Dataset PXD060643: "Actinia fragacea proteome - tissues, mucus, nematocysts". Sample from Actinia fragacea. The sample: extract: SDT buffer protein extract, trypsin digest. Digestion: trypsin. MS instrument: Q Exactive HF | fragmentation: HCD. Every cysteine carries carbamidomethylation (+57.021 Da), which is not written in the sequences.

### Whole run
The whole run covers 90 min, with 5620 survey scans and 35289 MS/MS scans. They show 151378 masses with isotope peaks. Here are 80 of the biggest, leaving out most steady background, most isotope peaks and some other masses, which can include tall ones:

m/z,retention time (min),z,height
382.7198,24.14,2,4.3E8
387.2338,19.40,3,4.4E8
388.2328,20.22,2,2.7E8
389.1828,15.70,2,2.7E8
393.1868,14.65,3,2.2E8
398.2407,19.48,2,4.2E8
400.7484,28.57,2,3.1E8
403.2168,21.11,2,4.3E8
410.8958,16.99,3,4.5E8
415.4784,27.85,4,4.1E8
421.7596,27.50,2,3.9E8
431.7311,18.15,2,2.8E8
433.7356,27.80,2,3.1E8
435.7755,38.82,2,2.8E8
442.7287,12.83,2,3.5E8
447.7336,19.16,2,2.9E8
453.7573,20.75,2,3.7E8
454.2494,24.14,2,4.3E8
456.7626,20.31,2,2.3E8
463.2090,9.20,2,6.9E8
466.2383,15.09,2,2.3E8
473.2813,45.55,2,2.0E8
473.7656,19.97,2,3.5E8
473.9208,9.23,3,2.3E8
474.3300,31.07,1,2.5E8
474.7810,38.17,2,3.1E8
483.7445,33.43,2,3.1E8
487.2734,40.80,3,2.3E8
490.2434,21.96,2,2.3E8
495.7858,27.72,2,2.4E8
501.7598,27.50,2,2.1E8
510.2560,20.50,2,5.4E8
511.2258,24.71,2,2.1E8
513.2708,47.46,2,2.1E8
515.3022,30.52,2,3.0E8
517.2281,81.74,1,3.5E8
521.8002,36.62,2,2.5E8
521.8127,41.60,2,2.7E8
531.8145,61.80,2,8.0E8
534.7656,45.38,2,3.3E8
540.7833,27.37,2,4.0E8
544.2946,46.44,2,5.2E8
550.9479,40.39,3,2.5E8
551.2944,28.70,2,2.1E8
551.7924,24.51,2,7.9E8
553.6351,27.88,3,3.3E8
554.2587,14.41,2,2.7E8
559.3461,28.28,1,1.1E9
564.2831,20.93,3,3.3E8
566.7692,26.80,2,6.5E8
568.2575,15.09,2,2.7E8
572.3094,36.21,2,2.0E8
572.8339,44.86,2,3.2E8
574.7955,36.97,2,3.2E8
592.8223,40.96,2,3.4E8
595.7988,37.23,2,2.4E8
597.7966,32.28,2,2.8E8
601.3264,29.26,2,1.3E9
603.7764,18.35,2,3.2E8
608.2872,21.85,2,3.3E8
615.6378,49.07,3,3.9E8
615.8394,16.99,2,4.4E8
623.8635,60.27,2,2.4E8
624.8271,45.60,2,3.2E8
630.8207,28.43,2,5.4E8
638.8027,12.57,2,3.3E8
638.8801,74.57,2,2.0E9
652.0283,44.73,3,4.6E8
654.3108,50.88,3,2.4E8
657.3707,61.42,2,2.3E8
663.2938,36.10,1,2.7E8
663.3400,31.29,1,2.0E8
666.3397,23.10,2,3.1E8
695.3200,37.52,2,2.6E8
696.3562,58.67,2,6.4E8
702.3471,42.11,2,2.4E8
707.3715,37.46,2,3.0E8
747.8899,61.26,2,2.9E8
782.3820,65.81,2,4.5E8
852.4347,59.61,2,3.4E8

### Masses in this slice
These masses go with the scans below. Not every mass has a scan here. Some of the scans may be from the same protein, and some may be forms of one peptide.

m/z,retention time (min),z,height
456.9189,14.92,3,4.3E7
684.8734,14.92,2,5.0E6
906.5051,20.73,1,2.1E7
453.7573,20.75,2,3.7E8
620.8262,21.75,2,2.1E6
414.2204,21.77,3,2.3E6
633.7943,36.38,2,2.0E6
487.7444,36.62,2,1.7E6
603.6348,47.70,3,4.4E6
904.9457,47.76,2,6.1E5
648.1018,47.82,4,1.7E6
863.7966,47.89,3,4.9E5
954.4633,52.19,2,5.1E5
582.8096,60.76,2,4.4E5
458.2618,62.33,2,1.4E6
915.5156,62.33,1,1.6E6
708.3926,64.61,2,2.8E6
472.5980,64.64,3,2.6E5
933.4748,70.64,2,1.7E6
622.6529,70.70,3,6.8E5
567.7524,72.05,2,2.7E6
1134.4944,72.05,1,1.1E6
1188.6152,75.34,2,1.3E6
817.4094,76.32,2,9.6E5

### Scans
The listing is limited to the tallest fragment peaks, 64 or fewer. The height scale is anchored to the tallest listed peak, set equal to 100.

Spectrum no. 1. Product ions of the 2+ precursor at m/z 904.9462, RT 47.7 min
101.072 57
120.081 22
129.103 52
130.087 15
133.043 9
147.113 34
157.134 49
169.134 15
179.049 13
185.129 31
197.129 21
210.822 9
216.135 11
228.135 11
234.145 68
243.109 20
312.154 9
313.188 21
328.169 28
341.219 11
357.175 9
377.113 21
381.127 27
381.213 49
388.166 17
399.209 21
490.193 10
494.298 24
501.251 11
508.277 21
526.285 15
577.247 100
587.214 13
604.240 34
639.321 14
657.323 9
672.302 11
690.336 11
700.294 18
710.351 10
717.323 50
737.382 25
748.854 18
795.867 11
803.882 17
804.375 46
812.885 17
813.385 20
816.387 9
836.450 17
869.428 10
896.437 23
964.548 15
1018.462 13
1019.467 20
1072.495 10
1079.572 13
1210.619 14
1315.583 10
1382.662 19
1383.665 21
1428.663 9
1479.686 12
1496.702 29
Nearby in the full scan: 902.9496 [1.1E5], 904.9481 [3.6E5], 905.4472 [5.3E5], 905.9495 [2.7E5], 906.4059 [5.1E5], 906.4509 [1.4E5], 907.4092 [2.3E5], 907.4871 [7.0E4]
Likeliest peptide: ALQNGDMDKVNELFSK
Match probability: 99%
Next best: nothing close
Source protein: Myotrophin-like (LOC116286781, A0A6P8GY91, Actinia tenebrosa)
Annotation:
101.072 57 imm. Q
120.081 22 imm. F
129.103 52 y1-H2O
130.087 15 y1-NH3
133.043 9 ?
147.113 34 y1
157.134 49 a2
169.134 15 ?
179.049 13 ?
185.129 31 b2
197.129 21 ?
210.822 9 ?
216.135 11 y2-H2O
228.135 11 ?
234.145 68 y2
243.109 20 internal QN
312.154 9 ?
313.188 21 b3
328.169 28 ?
341.219 11 ?
357.175 9 internal NEL
377.113 21 ?
381.127 27 ?
381.213 49 y3
388.166 17 ?
399.209 21 ?
490.193 10 internal DMDK
494.298 24 y4
501.251 11 ?
508.277 21 ?
526.285 15 ?
577.247 100 ?
587.214 13 ?
604.240 34 ?
639.321 14 ?
657.323 9 ?
672.302 11 ?
690.336 11 ?
700.294 18 ?
710.351 10 ?
717.323 50 ?
737.382 25 y6
748.854 18 y13++
795.867 11 ?
803.882 17 y14-H2O++
804.375 46 y14-NH3++
812.885 17 y14++
813.385 20 y14++ isotope
816.387 9 ?
836.450 17 y7
869.428 10 y15++
896.437 23 parent-NH3++
964.548 15 y8
1018.462 13 ?
1019.467 20 ?
1072.495 10 ?
1079.572 13 y9
1210.619 14 y10
1315.583 10 b12
1382.662 19 y12
1383.665 21 y12 isotope
1428.663 9 ?
1479.686 12 y13-NH3
1496.702 29 y13

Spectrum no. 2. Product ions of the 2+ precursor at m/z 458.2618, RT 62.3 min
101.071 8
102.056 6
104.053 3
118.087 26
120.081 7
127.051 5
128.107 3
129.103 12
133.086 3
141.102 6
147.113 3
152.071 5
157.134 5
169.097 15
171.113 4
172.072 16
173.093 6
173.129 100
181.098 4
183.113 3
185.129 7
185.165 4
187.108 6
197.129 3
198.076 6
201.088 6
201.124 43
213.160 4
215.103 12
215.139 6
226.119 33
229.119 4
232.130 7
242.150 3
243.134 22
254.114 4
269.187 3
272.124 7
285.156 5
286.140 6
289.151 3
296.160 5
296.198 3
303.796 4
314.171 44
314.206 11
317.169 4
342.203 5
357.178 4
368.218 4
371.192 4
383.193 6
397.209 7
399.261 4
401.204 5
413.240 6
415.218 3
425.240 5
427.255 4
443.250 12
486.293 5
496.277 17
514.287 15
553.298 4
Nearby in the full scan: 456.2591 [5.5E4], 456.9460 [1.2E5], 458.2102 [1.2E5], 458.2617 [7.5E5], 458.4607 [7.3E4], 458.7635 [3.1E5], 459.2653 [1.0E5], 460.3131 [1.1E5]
Likeliest peptide: TVLEALGNV
Match probability: 99%
Next best: nothing close
Source protein: DELTA-actitoxin-Afr1a (B9W5G6, Actinia fragacea)
Annotation:
101.071 8 ?
102.056 6 imm. E
104.053 3 ?
118.087 26 y1
120.081 7 ?
127.051 5 ?
128.107 3 ?
129.103 12 ?
133.086 3 ?
141.102 6 ?
147.113 3 ?
152.071 5 ?
157.134 5 internal AL-CO
169.097 15 ?
171.113 4 internal LG
172.072 16 internal GN
173.093 6 internal EA-CO
173.129 100 a2
181.098 4 ?
183.113 3 b2-H2O
185.129 7 internal AL
185.165 4 internal VL-CO
187.108 6 ?
197.129 3 ?
198.076 6 ?
201.088 6 internal EA
201.124 43 b2
213.160 4 internal VL
215.103 12 y2-NH3
215.139 6 internal LE-CO
226.119 33 ?
229.119 4 ?
232.130 7 y2
242.150 3 internal ALG
243.134 22 internal LE
254.114 4 ?
269.187 3 ?
272.124 7 y3-NH3
285.156 5 internal LGN
286.140 6 ?
289.151 3 y3
296.160 5 internal LEA-H2O
296.198 3 b3-H2O
303.796 4 ?
314.171 44 internal LEA
314.206 11 b3
317.169 4 ?
342.203 5 internal VLE
357.178 4 ?
368.218 4 ?
371.192 4 internal EALG
383.193 6 ?
397.209 7 ?
399.261 4 ?
401.204 5 ?
413.240 6 internal VLEA
415.218 3 ?
425.240 5 b4-H2O
427.255 4 internal LEAL
443.250 12 b4
486.293 5 a5
496.277 17 b5-H2O
514.287 15 b5
553.298 4 ?

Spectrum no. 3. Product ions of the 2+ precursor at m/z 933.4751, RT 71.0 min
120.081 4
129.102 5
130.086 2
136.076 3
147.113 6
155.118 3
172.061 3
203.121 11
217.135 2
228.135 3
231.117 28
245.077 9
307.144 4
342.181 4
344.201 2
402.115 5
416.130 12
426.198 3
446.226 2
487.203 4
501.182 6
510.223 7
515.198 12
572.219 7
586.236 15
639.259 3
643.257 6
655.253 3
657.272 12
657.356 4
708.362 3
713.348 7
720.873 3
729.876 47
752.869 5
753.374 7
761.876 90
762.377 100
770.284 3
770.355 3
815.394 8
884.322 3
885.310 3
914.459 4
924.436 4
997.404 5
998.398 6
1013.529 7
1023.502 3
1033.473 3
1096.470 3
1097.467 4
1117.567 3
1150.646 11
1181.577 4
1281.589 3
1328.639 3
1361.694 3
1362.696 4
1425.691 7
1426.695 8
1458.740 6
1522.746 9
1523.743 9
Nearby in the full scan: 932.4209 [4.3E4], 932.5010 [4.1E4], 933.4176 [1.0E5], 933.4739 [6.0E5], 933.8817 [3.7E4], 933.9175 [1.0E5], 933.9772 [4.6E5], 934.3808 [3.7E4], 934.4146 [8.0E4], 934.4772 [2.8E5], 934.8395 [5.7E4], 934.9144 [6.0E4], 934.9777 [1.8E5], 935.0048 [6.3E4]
Likeliest peptide: VMIPPFGTVTDVVSM[Oxidation]EK
Match probability: 99%
Next best: nothing close
Source protein: LOW QUALITY PROTEIN: transforming growth factor-beta-induced protein ig-h3-like (LOC116308386, A0A6P8JA81, Actinia tenebrosa)
Annotation:
120.081 4 imm. F
129.102 5 y1-H2O
130.086 2 y1-NH3
136.076 3 ?
147.113 6 y1
155.118 3 ?
172.061 3 ?
203.121 11 a2
217.135 2 ?
228.135 3 ?
231.117 28 b2
245.077 9 ?
307.144 4 ?
342.181 4 internal PPF
344.201 2 b3
402.115 5 ?
416.130 12 ?
426.198 3 ?
446.226 2 y4-CH4SO
487.203 4 ?
501.182 6 ?
510.223 7 y4
515.198 12 ?
572.219 7 ?
586.236 15 ?
639.259 3 ?
643.257 6 ?
655.253 3 ?
657.272 12 ?
657.356 4 ?
708.362 3 y6
713.348 7 y13++
720.873 3 ?
729.876 47 y14-CH4SO++
752.869 5 y14-H2O++
753.374 7 y14-H2O++ isotope
761.876 90 y14++
762.377 100 y14++ isotope
770.284 3 ?
770.355 3 ?
815.394 8 ?
884.322 3 ?
885.310 3 ?
914.459 4 ?
924.436 4 y8
997.404 5 ?
998.398 6 ?
1013.529 7 ?
1023.502 3 y9
1033.473 3 ?
1096.470 3 ?
1097.467 4 ?
1117.567 3 y11-CH4SO
1150.646 11 ?
1181.577 4 y11
1281.589 3 ?
1328.639 3 y12
1361.694 3 y13-CH4SO
1362.696 4 y13-CH4SO isotope
1425.691 7 y13
1426.695 8 y13 isotope
1458.740 6 y14-CH4SO
1522.746 9 y14
1523.743 9 y14 isotope

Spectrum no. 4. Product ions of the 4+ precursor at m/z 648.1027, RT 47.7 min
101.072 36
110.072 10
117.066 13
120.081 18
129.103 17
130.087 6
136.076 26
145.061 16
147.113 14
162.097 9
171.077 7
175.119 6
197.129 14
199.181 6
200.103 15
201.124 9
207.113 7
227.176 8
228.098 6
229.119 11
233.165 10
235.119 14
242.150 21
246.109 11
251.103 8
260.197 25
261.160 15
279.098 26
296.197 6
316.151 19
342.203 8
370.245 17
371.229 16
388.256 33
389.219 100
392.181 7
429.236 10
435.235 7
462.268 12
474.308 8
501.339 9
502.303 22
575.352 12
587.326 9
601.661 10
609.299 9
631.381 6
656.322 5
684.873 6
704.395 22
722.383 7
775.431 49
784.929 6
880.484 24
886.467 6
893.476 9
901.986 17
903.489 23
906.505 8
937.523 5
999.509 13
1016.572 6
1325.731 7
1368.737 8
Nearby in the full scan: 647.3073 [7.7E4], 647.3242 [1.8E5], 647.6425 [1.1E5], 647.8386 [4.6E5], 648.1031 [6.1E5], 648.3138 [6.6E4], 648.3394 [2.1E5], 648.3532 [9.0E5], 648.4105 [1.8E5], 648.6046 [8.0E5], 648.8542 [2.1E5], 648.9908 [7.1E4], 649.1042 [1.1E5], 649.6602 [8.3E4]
Likeliest peptide: SGTSDIVLPYEVPHGKALLYNGQK with an M+3 precursor
Match probability: 90%
Next best: nothing close
Source protein: a variant or close relative of DELTA-actitoxin-Afr1a (B9W5G6, Actinia fragacea)
Annotation:
101.072 36 imm. Q
110.072 10 imm. H
117.066 13 a2
120.081 18 ?
129.103 17 y1-H2O
130.087 6 y1-NH3
136.076 26 imm. Y
145.061 16 b2
147.113 14 y1
162.097 9 ?
171.077 7 ?
175.119 6 ?
197.129 14 ?
199.181 6 ?
200.103 15 ?
201.124 9 ?
207.113 7 ?
227.176 8 ?
228.098 6 b3-H2O
229.119 11 ?
233.165 10 ?
235.119 14 ?
242.150 21 ?
246.109 11 b3
251.103 8 ?
260.197 25 ?
261.160 15 ?
279.098 26 ?
296.197 6 ?
316.151 19 ?
342.203 8 ?
370.245 17 ?
371.229 16 ?
388.256 33 ?
389.219 100 ?
392.181 7 ?
429.236 10 ?
435.235 7 ?
462.268 12 ?
474.308 8 ?
501.339 9 ?
502.303 22 ?
575.352 12 ?
587.326 9 ?
601.661 10 ?
609.299 9 y5
631.381 6 ?
656.322 5 ?
684.873 6 ?
704.395 22 y13-NH3++
722.383 7 y6
775.431 49 ?
784.929 6 ?
880.484 24 ?
886.467 6 ?
893.476 9 ?
901.986 17 ?
903.489 23 ?
906.505 8 y8
937.523 5 ?
999.509 13 ?
1016.572 6 ?
1325.731 7 y12
1368.737 8 ?

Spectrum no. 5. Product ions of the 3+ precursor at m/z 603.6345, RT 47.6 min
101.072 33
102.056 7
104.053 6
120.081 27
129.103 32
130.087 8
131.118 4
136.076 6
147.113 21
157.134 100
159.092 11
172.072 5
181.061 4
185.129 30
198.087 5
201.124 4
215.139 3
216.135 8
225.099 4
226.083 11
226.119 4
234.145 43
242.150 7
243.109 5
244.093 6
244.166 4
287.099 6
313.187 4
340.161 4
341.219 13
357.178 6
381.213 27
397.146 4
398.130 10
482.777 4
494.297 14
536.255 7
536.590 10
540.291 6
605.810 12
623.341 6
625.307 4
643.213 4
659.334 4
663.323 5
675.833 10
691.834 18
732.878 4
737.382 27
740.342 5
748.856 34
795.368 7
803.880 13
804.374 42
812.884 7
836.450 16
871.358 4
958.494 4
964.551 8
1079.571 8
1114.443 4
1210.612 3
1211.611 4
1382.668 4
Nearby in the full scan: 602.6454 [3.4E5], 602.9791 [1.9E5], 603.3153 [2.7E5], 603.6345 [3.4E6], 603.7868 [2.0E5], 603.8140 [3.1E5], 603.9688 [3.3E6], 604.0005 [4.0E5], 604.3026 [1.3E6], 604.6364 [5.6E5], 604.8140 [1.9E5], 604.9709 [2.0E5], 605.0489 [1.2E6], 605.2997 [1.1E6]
Same neutral mass as scan 1, at another charge and at about the same time. The peaks in common include scan 1's y6, y7, y8, y9, y10, y12, y13++ and y14++.
Likeliest peptide: ALQNGDMDKVNELFSK
Match probability: 99%
Next best: nothing close
Source protein: Myotrophin-like (LOC116286781, A0A6P8GY91, Actinia tenebrosa)
Annotation:
101.072 33 imm. Q
102.056 7 imm. E
104.053 6 imm. M
120.081 27 imm. F
129.103 32 y1-H2O
130.087 8 y1-NH3
131.118 4 ?
136.076 6 ?
147.113 21 y1
157.134 100 a2
159.092 11 ?
172.072 5 internal NG
181.061 4 ?
185.129 30 b2
198.087 5 ?
201.124 4 ?
215.139 3 ?
216.135 8 y2-H2O
225.099 4 ?
226.083 11 internal NE-H2O
226.119 4 ?
234.145 43 y2
242.150 7 internal LQ
243.109 5 internal QN
244.093 6 internal NE
244.166 4 ?
287.099 6 internal NGD
313.187 4 b3
340.161 4 ?
341.219 13 ?
357.178 6 internal NEL
381.213 27 y3
397.146 4 ?
398.130 10 ?
482.777 4 y8++
494.297 14 y4
536.255 7 ?
536.590 10 ?
540.291 6 y9++
605.810 12 y10++
623.341 6 y5
625.307 4 ?
643.213 4 ?
659.334 4 ?
663.323 5 y11++
675.833 10 ?
691.834 18 y12++
732.878 4 ?
737.382 27 y6
740.342 5 y13-NH3++
748.856 34 y13++
795.368 7 ?
803.880 13 y14-H2O++
804.374 42 y14-NH3++
812.884 7 y14++
836.450 16 y7
871.358 4 ?
958.494 4 ?
964.551 8 y8
1079.571 8 y9
1114.443 4 ?
1210.612 3 y10
1211.611 4 y10 isotope
1382.668 4 y12

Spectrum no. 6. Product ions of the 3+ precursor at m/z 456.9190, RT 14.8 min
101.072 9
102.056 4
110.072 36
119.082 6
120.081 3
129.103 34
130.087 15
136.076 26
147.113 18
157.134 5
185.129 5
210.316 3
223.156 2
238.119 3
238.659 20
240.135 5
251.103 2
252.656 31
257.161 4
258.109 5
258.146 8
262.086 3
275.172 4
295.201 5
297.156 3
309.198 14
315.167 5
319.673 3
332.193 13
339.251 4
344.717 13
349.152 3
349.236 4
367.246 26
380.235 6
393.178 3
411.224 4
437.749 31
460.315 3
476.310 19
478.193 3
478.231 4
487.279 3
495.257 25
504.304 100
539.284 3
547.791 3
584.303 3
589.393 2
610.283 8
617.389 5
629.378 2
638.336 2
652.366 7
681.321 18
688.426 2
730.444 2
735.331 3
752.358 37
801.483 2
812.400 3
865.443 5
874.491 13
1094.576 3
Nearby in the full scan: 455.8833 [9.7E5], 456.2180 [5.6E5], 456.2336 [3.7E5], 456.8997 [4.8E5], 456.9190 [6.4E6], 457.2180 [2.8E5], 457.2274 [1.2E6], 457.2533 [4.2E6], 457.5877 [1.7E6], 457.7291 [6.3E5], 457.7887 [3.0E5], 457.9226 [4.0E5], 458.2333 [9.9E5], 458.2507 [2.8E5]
Likeliest peptide: RPLHIAADYGQK
Match probability: 99%
Next best: nothing close
Source protein: Myotrophin-like (LOC116286781, A0A6P8GY91, Actinia tenebrosa)
Annotation:
101.072 9 imm. Q
102.056 4 ?
110.072 36 imm. H
119.082 6 ?
120.081 3 ?
129.103 34 y1-H2O
130.087 15 y1-NH3
136.076 26 imm. Y
147.113 18 y1
157.134 5 internal IA-CO
185.129 5 internal IA
210.316 3 ?
223.156 2 ?
238.119 3 ?
238.659 20 ?
240.135 5 ?
251.103 2 ?
252.656 31 b4++
257.161 4 y2-H2O
258.109 5 internal AAD
258.146 8 y2-NH3
262.086 3 ?
275.172 4 y2
295.201 5 ?
297.156 3 ?
309.198 14 b5++
315.167 5 y3-NH3
319.673 3 ?
332.193 13 y3
339.251 4 a3
344.717 13 b6++
349.152 3 internal YGQ
349.236 4 b3-H2O
367.246 26 b3
380.235 6 b7++
393.178 3 ?
411.224 4 ?
437.749 31 b8++
460.315 3 ?
476.310 19 a4
478.193 3 ?
478.231 4 y4-NH3
487.279 3 b4-NH3
495.257 25 y4
504.304 100 b4
539.284 3 b10-NH3++
547.791 3 b10++
584.303 3 ?
589.393 2 a5
610.283 8 y5
617.389 5 b5
629.378 2 ?
638.336 2 ?
652.366 7 ?
681.321 18 y6
688.426 2 b6
730.444 2 ?
735.331 3 y7-NH3
752.358 37 y7
801.483 2 ?
812.400 3 ?
865.443 5 y8
874.491 13 b8
1094.576 3 b10

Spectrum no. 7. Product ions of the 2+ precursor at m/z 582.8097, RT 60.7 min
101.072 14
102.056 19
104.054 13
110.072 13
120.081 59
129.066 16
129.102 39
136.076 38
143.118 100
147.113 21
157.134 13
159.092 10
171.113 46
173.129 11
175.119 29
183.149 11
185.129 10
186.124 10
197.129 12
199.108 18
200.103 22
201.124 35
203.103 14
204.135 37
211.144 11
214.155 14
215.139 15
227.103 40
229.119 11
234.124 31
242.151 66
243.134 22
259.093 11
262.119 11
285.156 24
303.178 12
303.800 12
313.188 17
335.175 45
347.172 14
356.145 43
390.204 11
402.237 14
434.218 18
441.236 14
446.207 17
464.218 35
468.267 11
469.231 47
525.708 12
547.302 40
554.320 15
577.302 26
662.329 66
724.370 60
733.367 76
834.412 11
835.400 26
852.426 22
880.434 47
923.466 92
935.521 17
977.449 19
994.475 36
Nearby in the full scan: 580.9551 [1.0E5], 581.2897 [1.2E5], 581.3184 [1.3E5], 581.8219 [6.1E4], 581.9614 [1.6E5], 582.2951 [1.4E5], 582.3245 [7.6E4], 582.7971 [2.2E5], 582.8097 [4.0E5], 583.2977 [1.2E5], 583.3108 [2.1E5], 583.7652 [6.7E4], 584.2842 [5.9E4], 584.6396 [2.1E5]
Likeliest peptide: AGIAQFLEMGK
Match probability: 99%
Next best: nothing close
Source protein: LOW QUALITY PROTEIN: transforming growth factor-beta-induced protein ig-h3-like (LOC116308386, A0A6P8JA81, Actinia tenebrosa)
Annotation:
101.072 14 a2
102.056 19 imm. E
104.054 13 imm. M
110.072 13 ?
120.081 59 imm. F
129.066 16 b2
129.102 39 y1-H2O
136.076 38 ?
143.118 100 ?
147.113 21 y1
157.134 13 ?
159.092 10 ?
171.113 46 ?
173.129 11 ?
175.119 29 ?
183.149 11 ?
185.129 10 ?
186.124 10 y2-H2O
197.129 12 ?
199.108 18 ?
200.103 22 ?
201.124 35 ?
203.103 14 ?
204.135 37 y2
211.144 11 ?
214.155 14 a3
215.139 15 ?
227.103 40 ?
229.119 11 ?
234.124 31 ?
242.151 66 b3
243.134 22 ?
259.093 11 ?
262.119 11 ?
285.156 24 ?
303.178 12 ?
303.800 12 ?
313.188 17 b4
335.175 45 y3
347.172 14 internal AQF
356.145 43 ?
390.204 11 internal FLE
402.237 14 ?
434.218 18 ?
441.236 14 ?
446.207 17 y4-H2O
464.218 35 y4
468.267 11 ?
469.231 47 ?
525.708 12 ?
547.302 40 ?
554.320 15 ?
577.302 26 y5
662.329 66 ?
724.370 60 y6
733.367 76 ?
834.412 11 y7-H2O
835.400 26 y7-NH3
852.426 22 y7
880.434 47 ?
923.466 92 y8
935.521 17 ?
977.449 19 ?
994.475 36 ?

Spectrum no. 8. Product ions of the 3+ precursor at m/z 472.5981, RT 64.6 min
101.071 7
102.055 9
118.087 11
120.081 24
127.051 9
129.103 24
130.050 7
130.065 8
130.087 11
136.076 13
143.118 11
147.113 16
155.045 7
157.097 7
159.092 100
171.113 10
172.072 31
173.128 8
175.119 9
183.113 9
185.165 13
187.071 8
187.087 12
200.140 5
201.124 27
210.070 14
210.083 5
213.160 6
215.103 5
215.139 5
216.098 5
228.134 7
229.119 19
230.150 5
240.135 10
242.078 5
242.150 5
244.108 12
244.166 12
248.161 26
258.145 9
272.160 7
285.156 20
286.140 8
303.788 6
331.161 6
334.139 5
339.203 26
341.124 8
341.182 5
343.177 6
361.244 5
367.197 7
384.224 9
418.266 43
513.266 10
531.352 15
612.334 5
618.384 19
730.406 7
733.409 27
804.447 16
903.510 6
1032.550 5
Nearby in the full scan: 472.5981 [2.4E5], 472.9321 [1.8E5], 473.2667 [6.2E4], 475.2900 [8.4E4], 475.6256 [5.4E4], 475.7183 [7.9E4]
Likeliest peptide: GNIVEVADSLGLTK
Match probability: 99%
Next best: nothing close
Source protein: LOW QUALITY PROTEIN: transforming growth factor-beta-induced protein ig-h3-like (LOC116308386, A0A6P8JA81, Actinia tenebrosa)
Annotation:
101.071 7 ?
102.055 9 imm. E
118.087 11 ?
120.081 24 ?
127.051 9 ?
129.103 24 y1-H2O
130.050 7 ?
130.065 8 ?
130.087 11 y1-NH3
136.076 13 ?
143.118 11 ?
147.113 16 y1
155.045 7 b2-NH3
157.097 7 ?
159.092 100 ?
171.113 10 ?
172.072 31 b2
173.128 8 ?
175.119 9 ?
183.113 9 ?
185.165 13 ?
187.071 8 ?
187.087 12 ?
200.140 5 ?
201.124 27 y4-NH3++
210.070 14 ?
210.083 5 ?
213.160 6 ?
215.103 5 ?
215.139 5 ?
216.098 5 ?
228.134 7 ?
229.119 19 ?
230.150 5 y2-H2O
240.135 10 internal SLG-H2O
242.078 5 ?
242.150 5 ?
244.108 12 ?
244.166 12 ?
248.161 26 y2
258.145 9 internal SLG
272.160 7 internal GLT
285.156 20 b3
286.140 8 internal VAD
303.788 6 ?
331.161 6 ?
334.139 5 ?
339.203 26 ?
341.124 8 ?
341.182 5 ?
343.177 6 ?
361.244 5 y3
367.197 7 b4-NH3
384.224 9 b4
418.266 43 y4
513.266 10 b5
531.352 15 y5
612.334 5 b6
618.384 19 y6
730.406 7 ?
733.409 27 y7
804.447 16 y8
903.510 6 y9
1032.550 5 y10

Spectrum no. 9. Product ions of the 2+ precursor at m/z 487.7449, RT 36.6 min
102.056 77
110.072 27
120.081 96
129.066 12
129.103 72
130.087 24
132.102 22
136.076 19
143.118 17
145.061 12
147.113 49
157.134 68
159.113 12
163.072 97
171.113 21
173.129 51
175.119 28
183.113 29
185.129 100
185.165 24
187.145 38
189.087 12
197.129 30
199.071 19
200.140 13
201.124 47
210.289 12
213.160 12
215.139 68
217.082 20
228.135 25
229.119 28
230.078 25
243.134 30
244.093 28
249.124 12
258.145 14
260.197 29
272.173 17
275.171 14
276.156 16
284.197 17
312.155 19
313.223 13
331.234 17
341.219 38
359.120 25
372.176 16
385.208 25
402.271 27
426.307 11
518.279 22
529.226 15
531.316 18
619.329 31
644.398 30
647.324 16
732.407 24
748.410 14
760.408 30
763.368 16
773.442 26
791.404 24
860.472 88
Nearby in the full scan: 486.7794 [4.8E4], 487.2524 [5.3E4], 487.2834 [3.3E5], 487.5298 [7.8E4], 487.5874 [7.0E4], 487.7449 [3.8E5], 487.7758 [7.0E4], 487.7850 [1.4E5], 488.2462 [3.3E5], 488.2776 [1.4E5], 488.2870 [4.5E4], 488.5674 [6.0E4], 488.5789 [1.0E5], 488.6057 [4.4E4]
Likeliest peptide: IAVGIDNESG
Match probability: 65%
Next best: nothing close
Source protein: DELTA-actitoxin-Afr1a (B9W5G6, Actinia fragacea), if the peptide is right
Annotation:
102.056 77 imm. E
110.072 27 ?
120.081 96 ?
129.066 12 ?
129.103 72 ?
130.087 24 ?
132.102 22 ?
136.076 19 ?
143.118 17 ?
145.061 12 y2-H2O
147.113 49 ?
157.134 68 a2
159.113 12 ?
163.072 97 y2
171.113 21 ?
173.129 51 ?
175.119 28 ?
183.113 29 ?
185.129 100 b2
185.165 24 ?
187.145 38 ?
189.087 12 ?
197.129 30 ?
199.071 19 ?
200.140 13 ?
201.124 47 ?
210.289 12 ?
213.160 12 ?
215.139 68 ?
217.082 20 ?
228.135 25 ?
229.119 28 ?
230.078 25 ?
243.134 30 ?
244.093 28 ?
249.124 12 ?
258.145 14 ?
260.197 29 ?
272.173 17 ?
275.171 14 ?
276.156 16 ?
284.197 17 b3
312.155 19 ?
313.223 13 a4
331.234 17 ?
341.219 38 b4
359.120 25 ?
372.176 16 ?
385.208 25 ?
402.271 27 ?
426.307 11 ?
518.279 22 ?
529.226 15 ?
531.316 18 ?
619.329 31 ?
644.398 30 ?
647.324 16 ?
732.407 24 ?
748.410 14 ?
760.408 30 ?
763.368 16 ?
773.442 26 ?
791.404 24 ?
860.472 88 ?

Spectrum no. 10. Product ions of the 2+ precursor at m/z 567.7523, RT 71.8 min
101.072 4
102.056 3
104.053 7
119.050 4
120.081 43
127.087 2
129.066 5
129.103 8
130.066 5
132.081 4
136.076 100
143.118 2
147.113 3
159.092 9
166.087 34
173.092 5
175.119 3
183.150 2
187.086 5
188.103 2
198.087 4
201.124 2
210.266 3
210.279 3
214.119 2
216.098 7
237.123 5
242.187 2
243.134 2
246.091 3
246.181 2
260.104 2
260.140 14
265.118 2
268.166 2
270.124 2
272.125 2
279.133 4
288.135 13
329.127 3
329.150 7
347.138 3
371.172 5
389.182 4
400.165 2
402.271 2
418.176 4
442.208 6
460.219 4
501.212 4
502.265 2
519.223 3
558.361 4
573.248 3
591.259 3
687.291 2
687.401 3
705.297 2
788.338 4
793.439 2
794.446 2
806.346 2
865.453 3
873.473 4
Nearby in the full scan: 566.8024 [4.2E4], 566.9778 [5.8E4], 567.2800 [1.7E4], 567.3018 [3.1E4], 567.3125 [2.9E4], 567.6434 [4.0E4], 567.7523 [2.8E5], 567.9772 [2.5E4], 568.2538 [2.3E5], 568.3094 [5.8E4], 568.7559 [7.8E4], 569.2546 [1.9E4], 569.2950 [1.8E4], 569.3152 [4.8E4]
Likeliest peptide: TWTAMNTYF
Match probability: 99%
Next best: nothing close
Source protein: DELTA-actitoxin-Afr1a (B9W5G6, Actinia fragacea)
Annotation:
101.072 4 ?
102.056 3 ?
104.053 7 imm. M
119.050 4 ?
120.081 43 imm. F
127.087 2 ?
129.066 5 ?
129.103 8 ?
130.066 5 ?
132.081 4 ?
136.076 100 imm. Y
143.118 2 ?
147.113 3 ?
159.092 9 imm. W
166.087 34 y1
173.092 5 internal TA
175.119 3 ?
183.150 2 ?
187.086 5 ?
188.103 2 internal NT-CO
198.087 4 internal NT-H2O
201.124 2 ?
210.266 3 ?
210.279 3 ?
214.119 2 ?
216.098 7 internal NT
237.123 5 internal TY-CO
242.187 2 ?
243.134 2 ?
246.091 3 internal MN
246.181 2 ?
260.104 2 ?
260.140 14 a2
265.118 2 internal TY
268.166 2 ?
270.124 2 b2-H2O
272.125 2 ?
279.133 4 ?
288.135 13 b2
329.127 3 internal MNT-H2O
329.150 7 y2
347.138 3 internal MNT
371.172 5 b3-H2O
389.182 4 b3
400.165 2 ?
402.271 2 ?
418.176 4 internal TAMN
442.208 6 b4-H2O
460.219 4 b4
501.212 4 ?
502.265 2 ?
519.223 3 ?
558.361 4 ?
573.248 3 b5-H2O
591.259 3 b5
687.291 2 b6-H2O
687.401 3 ?
705.297 2 b6
788.338 4 b7-H2O
793.439 2 ?
794.446 2 ?
806.346 2 b7
865.453 3 ?
873.473 4 ?

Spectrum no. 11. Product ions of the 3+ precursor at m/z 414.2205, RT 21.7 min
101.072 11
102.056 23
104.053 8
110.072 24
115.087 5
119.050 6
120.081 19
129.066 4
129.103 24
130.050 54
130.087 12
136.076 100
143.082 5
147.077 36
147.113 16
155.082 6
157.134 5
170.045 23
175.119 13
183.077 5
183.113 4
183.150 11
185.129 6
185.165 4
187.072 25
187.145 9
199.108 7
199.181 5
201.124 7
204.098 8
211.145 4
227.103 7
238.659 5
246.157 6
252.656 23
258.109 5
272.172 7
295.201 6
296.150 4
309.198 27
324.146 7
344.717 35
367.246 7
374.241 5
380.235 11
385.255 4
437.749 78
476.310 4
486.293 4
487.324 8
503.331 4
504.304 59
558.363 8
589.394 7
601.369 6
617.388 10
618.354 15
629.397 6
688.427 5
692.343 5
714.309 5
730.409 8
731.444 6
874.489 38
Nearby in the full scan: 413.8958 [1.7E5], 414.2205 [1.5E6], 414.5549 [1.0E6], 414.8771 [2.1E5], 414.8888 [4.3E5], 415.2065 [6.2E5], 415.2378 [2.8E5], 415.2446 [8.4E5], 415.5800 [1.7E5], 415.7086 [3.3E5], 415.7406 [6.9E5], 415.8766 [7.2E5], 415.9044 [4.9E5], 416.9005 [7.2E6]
Relative to scan 6, the neutral mass is about 128.10 Da lighter. Shared peaks include scan 6's b4++, b5, b5++, b6, b6++, b7++, b8 and b8++. Moved by the same mass: that scan's y2 to 147.077 (y1 here), y3 to 204.098 (y2 here).
Likeliest peptide: RPLHIAADYGQ
Match probability: 99%
Next best: nothing close
Source protein: Myotrophin-like (LOC116286781, A0A6P8GY91, Actinia tenebrosa)
Annotation:
101.072 11 imm. Q
102.056 23 ?
104.053 8 ?
110.072 24 imm. H
115.087 5 internal AA-CO
119.050 6 ?
120.081 19 ?
129.066 4 y1-H2O
129.103 24 ?
130.050 54 y1-NH3
130.087 12 ?
136.076 100 imm. Y
143.082 5 internal AA
147.077 36 y1
147.113 16 ?
155.082 6 ?
157.134 5 internal IA-CO
170.045 23 ?
175.119 13 b3-H2O++
183.077 5 ?
183.113 4 ?
183.150 11 internal PL-CO
185.129 6 internal IA
185.165 4 ?
187.072 25 y2-NH3
187.145 9 ?
199.108 7 ?
199.181 5 ?
201.124 7 ?
204.098 8 y2
211.145 4 internal PL
227.103 7 ?
238.659 5 ?
246.157 6 ?
252.656 23 b4++
258.109 5 internal AAD
272.172 7 ?
295.201 6 ?
296.150 4 ?
309.198 27 b5++
324.146 7 ?
344.717 35 b6++
367.246 7 b3
374.241 5 ?
380.235 11 b7++
385.255 4 ?
437.749 78 b8++
476.310 4 a4
486.293 4 b4-H2O
487.324 8 ?
503.331 4 ?
504.304 59 b4
558.363 8 ?
589.394 7 a5
601.369 6 ?
617.388 10 b5
618.354 15 ?
629.397 6 ?
688.427 5 b6
692.343 5 ?
714.309 5 ?
730.409 8 ?
731.444 6 ?
874.489 38 b8

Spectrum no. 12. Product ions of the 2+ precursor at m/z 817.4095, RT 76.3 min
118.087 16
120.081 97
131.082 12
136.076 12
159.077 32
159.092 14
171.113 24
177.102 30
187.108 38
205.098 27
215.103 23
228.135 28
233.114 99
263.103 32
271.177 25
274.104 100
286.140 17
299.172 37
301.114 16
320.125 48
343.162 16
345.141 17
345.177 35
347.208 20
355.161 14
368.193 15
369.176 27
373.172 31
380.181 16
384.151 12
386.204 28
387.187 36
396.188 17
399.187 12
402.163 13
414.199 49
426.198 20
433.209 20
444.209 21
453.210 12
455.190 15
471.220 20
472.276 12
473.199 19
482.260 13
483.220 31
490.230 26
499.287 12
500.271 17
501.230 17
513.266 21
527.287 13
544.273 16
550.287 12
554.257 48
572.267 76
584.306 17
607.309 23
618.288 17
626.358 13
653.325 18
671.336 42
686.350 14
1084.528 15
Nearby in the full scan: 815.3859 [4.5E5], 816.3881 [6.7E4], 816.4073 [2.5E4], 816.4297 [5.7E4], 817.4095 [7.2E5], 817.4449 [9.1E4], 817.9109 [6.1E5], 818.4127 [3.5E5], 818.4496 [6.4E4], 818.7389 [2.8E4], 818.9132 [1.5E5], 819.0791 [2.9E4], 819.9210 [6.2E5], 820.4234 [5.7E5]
Likeliest peptide: SADVAGAVIDGAGLGFDV
Match probability: 99%
Next best: nothing close
Source protein: DELTA-actitoxin-Afr1a (B9W5G6, Actinia fragacea)
Annotation:
118.087 16 y1
120.081 97 imm. F
131.082 12 a2
136.076 12 ?
159.077 32 b2
159.092 14 ?
171.113 24 internal VA
177.102 30 internal GF-CO
187.108 38 ?
205.098 27 internal GF
215.103 23 y2-H2O
228.135 28 internal VAG
233.114 99 y2
263.103 32 internal FD
271.177 25 ?
274.104 100 b3
286.140 17 internal ADV
299.172 37 internal VAGA
301.114 16 internal DGAG
320.125 48 internal GFD
343.162 16 internal DVAG
345.141 17 ?
345.177 35 a4
347.208 20 ?
355.161 14 b4-H2O
368.193 15 ?
369.176 27 ?
373.172 31 b4
380.181 16 y3
384.151 12 ?
386.204 28 ?
387.187 36 ?
396.188 17 ?
399.187 12 ?
402.163 13 ?
414.199 49 ?
426.198 20 b5-H2O
433.209 20 internal LGFD
444.209 21 b5
453.210 12 ?
455.190 15 ?
471.220 20 ?
472.276 12 ?
473.199 19 ?
482.260 13 ?
483.220 31 b6-H2O
490.230 26 ?
499.287 12 ?
500.271 17 ?
501.230 17 b6
513.266 21 ?
527.287 13 ?
544.273 16 a7
550.287 12 y5
554.257 48 b7-H2O
572.267 76 b7
584.306 17 ?
607.309 23 y6
618.288 17 ?
626.358 13 ?
653.325 18 b8-H2O
671.336 42 b8
686.350 14 ?
1084.528 15 b13

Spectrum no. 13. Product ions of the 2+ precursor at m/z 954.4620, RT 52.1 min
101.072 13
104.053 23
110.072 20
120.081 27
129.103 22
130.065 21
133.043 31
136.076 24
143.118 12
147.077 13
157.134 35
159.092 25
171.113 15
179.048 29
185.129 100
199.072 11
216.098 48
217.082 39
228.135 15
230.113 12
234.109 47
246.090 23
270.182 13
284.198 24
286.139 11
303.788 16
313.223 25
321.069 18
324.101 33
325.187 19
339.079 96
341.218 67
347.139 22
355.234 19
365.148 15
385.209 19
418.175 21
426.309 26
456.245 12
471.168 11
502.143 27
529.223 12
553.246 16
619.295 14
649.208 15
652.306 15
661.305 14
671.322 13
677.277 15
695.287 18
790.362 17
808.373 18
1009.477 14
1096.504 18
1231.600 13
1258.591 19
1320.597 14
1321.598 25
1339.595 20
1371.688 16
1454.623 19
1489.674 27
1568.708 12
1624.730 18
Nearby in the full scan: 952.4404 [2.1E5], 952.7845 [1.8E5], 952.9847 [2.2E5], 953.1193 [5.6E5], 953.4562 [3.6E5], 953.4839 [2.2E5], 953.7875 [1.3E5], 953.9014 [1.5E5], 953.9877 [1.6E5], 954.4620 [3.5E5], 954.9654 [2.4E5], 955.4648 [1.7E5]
Likeliest peptide: IAVGIDNESGKTWTAMNT
Match probability: 99%
Next best: nothing close
Source protein: DELTA-actitoxin-Afr1a (B9W5G6, Actinia fragacea)
Annotation:
101.072 13 ?
104.053 23 imm. M
110.072 20 ?
120.081 27 ?
129.103 22 ?
130.065 21 ?
133.043 31 ?
136.076 24 ?
143.118 12 internal AV-CO
147.077 13 ?
157.134 35 a2
159.092 25 imm. W
171.113 15 internal AV
179.048 29 ?
185.129 100 b2
199.072 11 ?
216.098 48 y2-H2O
217.082 39 y2-NH3
228.135 15 internal AVG
230.113 12 ?
234.109 47 y2
246.090 23 internal MN
270.182 13 internal VGI
284.198 24 b3
286.139 11 internal GID
303.788 16 ?
313.223 25 a4
321.069 18 ?
324.101 33 ?
325.187 19 ?
339.079 96 ?
341.218 67 b4
347.139 22 y3-H2O
355.234 19 ?
365.148 15 y3
385.209 19 internal VGID
418.175 21 y4-H2O
426.309 26 ?
456.245 12 ?
471.168 11 ?
502.143 27 ?
529.223 12 ?
553.246 16 ?
619.295 14 ?
649.208 15 ?
652.306 15 ?
661.305 14 ?
671.322 13 ?
677.277 15 ?
695.287 18 ?
790.362 17 ?
808.373 18 ?
1009.477 14 y9
1096.504 18 y10
1231.600 13 ?
1258.591 19 ?
1320.597 14 ?
1321.598 25 y12-H2O
1339.595 20 y12
1371.688 16 b13
1454.623 19 y13
1489.674 27 ?
1568.708 12 ?
1624.730 18 y15

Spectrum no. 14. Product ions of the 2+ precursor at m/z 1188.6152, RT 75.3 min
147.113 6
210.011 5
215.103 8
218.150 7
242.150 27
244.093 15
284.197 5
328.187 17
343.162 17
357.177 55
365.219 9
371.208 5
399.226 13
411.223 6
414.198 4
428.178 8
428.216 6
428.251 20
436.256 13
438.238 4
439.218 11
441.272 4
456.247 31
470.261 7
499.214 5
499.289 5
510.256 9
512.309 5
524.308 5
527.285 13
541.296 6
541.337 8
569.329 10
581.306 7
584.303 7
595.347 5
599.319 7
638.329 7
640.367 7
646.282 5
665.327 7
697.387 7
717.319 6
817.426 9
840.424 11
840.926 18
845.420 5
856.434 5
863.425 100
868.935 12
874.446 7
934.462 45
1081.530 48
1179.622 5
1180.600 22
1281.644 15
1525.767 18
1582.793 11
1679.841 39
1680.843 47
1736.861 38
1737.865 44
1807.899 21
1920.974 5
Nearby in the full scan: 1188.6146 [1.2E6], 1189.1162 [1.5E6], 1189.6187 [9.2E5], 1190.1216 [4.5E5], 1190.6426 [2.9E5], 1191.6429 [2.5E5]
Likeliest peptide: LQDVLAGPGPFTVFAPTNN[Deamidated]AFAK
Match probability: 75%
Next best: LQDVLAGPGPFTVFAPTN[Deamidated]NAFAK, 20%
Source protein: LOW QUALITY PROTEIN: transforming growth factor-beta-induced protein ig-h3-like (LOC116308386, A0A6P8JA81, Actinia tenebrosa)
Annotation, taking the likeliest candidate:
147.113 6 y1
210.011 5 ?
215.103 8 internal DV
218.150 7 y2
242.150 27 b2
244.093 15 internal QD
284.197 5 internal VLA
328.187 17 internal DVL
343.162 17 internal QDV
357.177 55 b3
365.219 9 y3
371.208 5 ?
399.226 13 internal DVLA
411.223 6 ?
414.198 4 ?
428.178 8 internal PTNN[Deamidated]
428.216 6 ?
428.251 20 a4
436.256 13 y4
438.238 4 b4-H2O
439.218 11 b4-NH3
441.272 4 ?
456.247 31 b4
470.261 7 ?
499.214 5 internal PTNN[Deamidated]A
499.289 5 ?
510.256 9 ?
512.309 5 ?
524.308 5 ?
527.285 13 ?
541.296 6 ?
541.337 8 a5
569.329 10 b5
581.306 7 ?
584.303 7 ?
595.347 5 ?
599.319 7 internal PGPFTV
638.329 7 ?
640.367 7 b6
646.282 5 internal PTNN[Deamidated]AF
665.327 7 y6
697.387 7 b7
717.319 6 ?
817.426 9 ?
840.424 11 y16++
840.926 18 y16++ isotope
845.420 5 y8-H2O
856.434 5 ?
863.425 100 y8
868.935 12 y17++
874.446 7 ?
934.462 45 y9
1081.530 48 y10
1179.622 5 ?
1180.600 22 y11
1281.644 15 y12
1525.767 18 y14
1582.793 11 y15
1679.841 39 y16
1680.843 47 y16 isotope
1736.861 38 y17
1737.865 44 y17 isotope
1807.899 21 y18
1920.974 5 y19

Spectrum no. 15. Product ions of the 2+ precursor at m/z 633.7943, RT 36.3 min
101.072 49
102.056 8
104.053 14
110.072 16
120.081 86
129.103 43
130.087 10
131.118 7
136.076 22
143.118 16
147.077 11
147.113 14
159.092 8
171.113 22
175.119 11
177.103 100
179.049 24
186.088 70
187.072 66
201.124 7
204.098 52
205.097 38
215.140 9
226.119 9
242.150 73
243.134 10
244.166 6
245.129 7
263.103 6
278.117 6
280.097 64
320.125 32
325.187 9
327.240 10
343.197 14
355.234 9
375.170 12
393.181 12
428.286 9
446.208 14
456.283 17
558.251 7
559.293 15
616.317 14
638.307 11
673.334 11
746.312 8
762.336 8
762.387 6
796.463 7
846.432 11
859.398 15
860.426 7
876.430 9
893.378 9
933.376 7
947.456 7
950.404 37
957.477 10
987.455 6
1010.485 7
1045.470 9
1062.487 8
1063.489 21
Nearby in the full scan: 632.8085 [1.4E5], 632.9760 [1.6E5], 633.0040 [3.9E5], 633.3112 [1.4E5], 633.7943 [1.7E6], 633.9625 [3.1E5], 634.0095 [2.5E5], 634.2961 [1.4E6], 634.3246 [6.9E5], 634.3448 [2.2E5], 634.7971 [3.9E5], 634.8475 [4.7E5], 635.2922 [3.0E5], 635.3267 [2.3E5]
Likeliest peptide: GFDANKEMGLQG
Match probability: 99%
Next best: nothing close
Source protein: Myotrophin-like (LOC116286781, A0A6P8GY91, Actinia tenebrosa)
Annotation:
101.072 49 imm. Q
102.056 8 imm. E
104.053 14 imm. M
110.072 16 ?
120.081 86 imm. F
129.103 43 ?
130.087 10 ?
131.118 7 ?
136.076 22 ?
143.118 16 internal GL-CO
147.077 11 ?
147.113 14 ?
159.092 8 ?
171.113 22 internal GL
175.119 11 ?
177.103 100 a2
179.049 24 ?
186.088 70 y2-H2O
187.072 66 y2-NH3
201.124 7 ?
204.098 52 y2
205.097 38 b2
215.140 9 ?
226.119 9 ?
242.150 73 internal LQ
243.134 10 ?
244.166 6 ?
245.129 7 ?
263.103 6 internal FD
278.117 6 ?
280.097 64 ?
320.125 32 b3
325.187 9 ?
327.240 10 ?
343.197 14 ?
355.234 9 ?
375.170 12 ?
393.181 12 ?
428.286 9 ?
446.208 14 internal KEMG
456.283 17 ?
558.251 7 ?
559.293 15 ?
616.317 14 ?
638.307 11 ?
673.334 11 ?
746.312 8 ?
762.336 8 b7
762.387 6 y7
796.463 7 ?
846.432 11 ?
859.398 15 y8-NH3
860.426 7 ?
876.430 9 y8
893.378 9 b8
933.376 7 b9-NH3
947.456 7 y9
950.404 37 b9
957.477 10 ?
987.455 6 ?
1010.485 7 ?
1045.470 9 b10-H2O
1062.487 8 y10
1063.489 21 b10

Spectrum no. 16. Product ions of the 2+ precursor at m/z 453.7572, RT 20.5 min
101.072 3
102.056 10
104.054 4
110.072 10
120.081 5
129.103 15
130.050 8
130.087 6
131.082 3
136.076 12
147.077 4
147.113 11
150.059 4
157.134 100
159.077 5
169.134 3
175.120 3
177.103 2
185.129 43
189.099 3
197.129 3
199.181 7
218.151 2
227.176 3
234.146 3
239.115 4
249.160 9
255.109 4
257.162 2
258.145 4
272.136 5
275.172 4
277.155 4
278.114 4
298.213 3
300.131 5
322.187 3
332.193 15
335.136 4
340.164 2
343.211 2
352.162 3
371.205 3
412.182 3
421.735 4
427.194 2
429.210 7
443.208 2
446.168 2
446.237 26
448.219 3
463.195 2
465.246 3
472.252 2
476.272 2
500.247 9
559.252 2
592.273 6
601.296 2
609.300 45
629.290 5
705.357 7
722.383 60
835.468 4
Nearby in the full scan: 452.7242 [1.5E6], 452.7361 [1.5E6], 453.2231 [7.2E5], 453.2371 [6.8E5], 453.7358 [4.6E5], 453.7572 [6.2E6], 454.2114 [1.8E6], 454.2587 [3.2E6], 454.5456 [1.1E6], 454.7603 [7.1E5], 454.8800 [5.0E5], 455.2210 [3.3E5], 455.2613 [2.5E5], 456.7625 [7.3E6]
Likeliest peptide: ALLYNGQK
Match probability: 99%
Next best: nothing close
Source protein: DELTA-actitoxin-Afr1a (B9W5G6, Actinia fragacea)
Annotation:
101.072 3 imm. Q
102.056 10 ?
104.054 4 ?
110.072 10 ?
120.081 5 ?
129.103 15 y1-H2O
130.050 8 ?
130.087 6 y1-NH3
131.082 3 ?
136.076 12 imm. Y
147.077 4 ?
147.113 11 y1
150.059 4 ?
157.134 100 a2
159.077 5 ?
169.134 3 ?
175.120 3 ?
177.103 2 ?
185.129 43 b2
189.099 3 ?
197.129 3 ?
199.181 7 internal LL-CO
218.151 2 ?
227.176 3 internal LL
234.146 3 ?
239.115 4 ?
249.160 9 internal LY-CO
255.109 4 ?
257.162 2 y2-H2O
258.145 4 y2-NH3
272.136 5 ?
275.172 4 y2
277.155 4 internal LY
278.114 4 internal YN
298.213 3 b3
300.131 5 internal NGQ
322.187 3 ?
332.193 15 y3
335.136 4 internal YNG
340.164 2 ?
343.211 2 ?
352.162 3 ?
371.205 3 ?
412.182 3 ?
421.735 4 ?
427.194 2 ?
429.210 7 y4-NH3
443.208 2 ?
446.168 2 ?
446.237 26 y4
448.219 3 internal LYNG
463.195 2 internal YNGQ
465.246 3 ?
472.252 2 ?
476.272 2 ?
500.247 9 ?
559.252 2 ?
592.273 6 y5-NH3
601.296 2 ?
609.300 45 y5
629.290 5 ?
705.357 7 y6-NH3
722.383 60 y6
835.468 4 y7

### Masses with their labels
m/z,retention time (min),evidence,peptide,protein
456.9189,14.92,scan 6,RPLHIAADYGQK,Myotrophin-like (A0A6P8GY91)
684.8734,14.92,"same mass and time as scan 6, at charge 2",RPLHIAADYGQK,Myotrophin-like (A0A6P8GY91)
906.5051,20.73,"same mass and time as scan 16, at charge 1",ALLYNGQK,DELTA-actitoxin-Afr1a (B9W5G6)
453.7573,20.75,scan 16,ALLYNGQK,DELTA-actitoxin-Afr1a (B9W5G6)
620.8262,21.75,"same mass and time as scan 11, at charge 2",RPLHIAADYGQ,Myotrophin-like (A0A6P8GY91)
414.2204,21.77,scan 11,RPLHIAADYGQ,Myotrophin-like (A0A6P8GY91)
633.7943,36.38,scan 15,GFDANKEMGLQG,Myotrophin-like (A0A6P8GY91)
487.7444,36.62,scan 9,IAVGIDNESG (uncertain),"DELTA-actitoxin-Afr1a (B9W5G6), if the peptide is right"
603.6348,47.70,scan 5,ALQNGDMDKVNELFSK,Myotrophin-like (A0A6P8GY91)
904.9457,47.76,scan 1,ALQNGDMDKVNELFSK,Myotrophin-like (A0A6P8GY91)
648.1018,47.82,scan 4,SGTSDIVLPYEVPHGKALLYNGQK with an M+3 precursor,a variant or close relative of DELTA-actitoxin-Afr1a (B9W5G6)
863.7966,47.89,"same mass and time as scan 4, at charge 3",SGTSDIVLPYEVPHGKALLYNGQK with an M+3 precursor,a variant or close relative of DELTA-actitoxin-Afr1a (B9W5G6)
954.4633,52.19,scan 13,IAVGIDNESGKTWTAMNT,DELTA-actitoxin-Afr1a (B9W5G6)
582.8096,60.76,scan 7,AGIAQFLEMGK,LOW QUALITY PROTEIN: transforming growth factor-beta-induced protein ig-h3-like (A0A6P8JA81)
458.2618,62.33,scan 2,TVLEALGNV,DELTA-actitoxin-Afr1a (B9W5G6)
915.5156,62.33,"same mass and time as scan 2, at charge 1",TVLEALGNV,DELTA-actitoxin-Afr1a (B9W5G6)
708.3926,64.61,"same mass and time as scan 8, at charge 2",GNIVEVADSLGLTK,LOW QUALITY PROTEIN: transforming growth factor-beta-induced protein ig-h3-like (A0A6P8JA81)
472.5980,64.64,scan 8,GNIVEVADSLGLTK,LOW QUALITY PROTEIN: transforming growth factor-beta-induced protein ig-h3-like (A0A6P8JA81)
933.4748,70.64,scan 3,VMIPPFGTVTDVVSM[Oxidation]EK,LOW QUALITY PROTEIN: transforming growth factor-beta-induced protein ig-h3-like (A0A6P8JA81)
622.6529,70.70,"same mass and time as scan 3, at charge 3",VMIPPFGTVTDVVSM[Oxidation]EK,LOW QUALITY PROTEIN: transforming growth factor-beta-induced protein ig-h3-like (A0A6P8JA81)
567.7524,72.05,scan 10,TWTAMNTYF,DELTA-actitoxin-Afr1a (B9W5G6)
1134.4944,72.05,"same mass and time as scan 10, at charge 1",TWTAMNTYF,DELTA-actitoxin-Afr1a (B9W5G6)
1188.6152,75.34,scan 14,LQDVLAGPGPFTVFAPTNN[Deamidated]AFAK (site uncertain),LOW QUALITY PROTEIN: transforming growth factor-beta-induced protein ig-h3-like (A0A6P8JA81)
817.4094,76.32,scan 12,SADVAGAVIDGAGLGFDV,DELTA-actitoxin-Afr1a (B9W5G6)

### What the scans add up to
- Scans 1, 5, 6, 11 and 15: 4 peptides of Myotrophin-like (LOC116286781, A0A6P8GY91, Actinia tenebrosa). These scans cover residues 8-35 and 37-48 of its 123 residues.
- Scans 2, 4, 10, 12, 13 and 16: 6 peptides of DELTA-actitoxin-Afr1a (B9W5G6, Actinia fragacea) or of its close relatives. Scan 9 may belong here too.
- Scans 3, 7, 8 and 14: 4 peptides of LOW QUALITY PROTEIN: transforming growth factor-beta-induced protein ig-h3-like (LOC116308386, A0A6P8JA81, Actinia tenebrosa). These scans cover residues 161-177, 192-214, 356-369 and 377-387 of its 588 residues.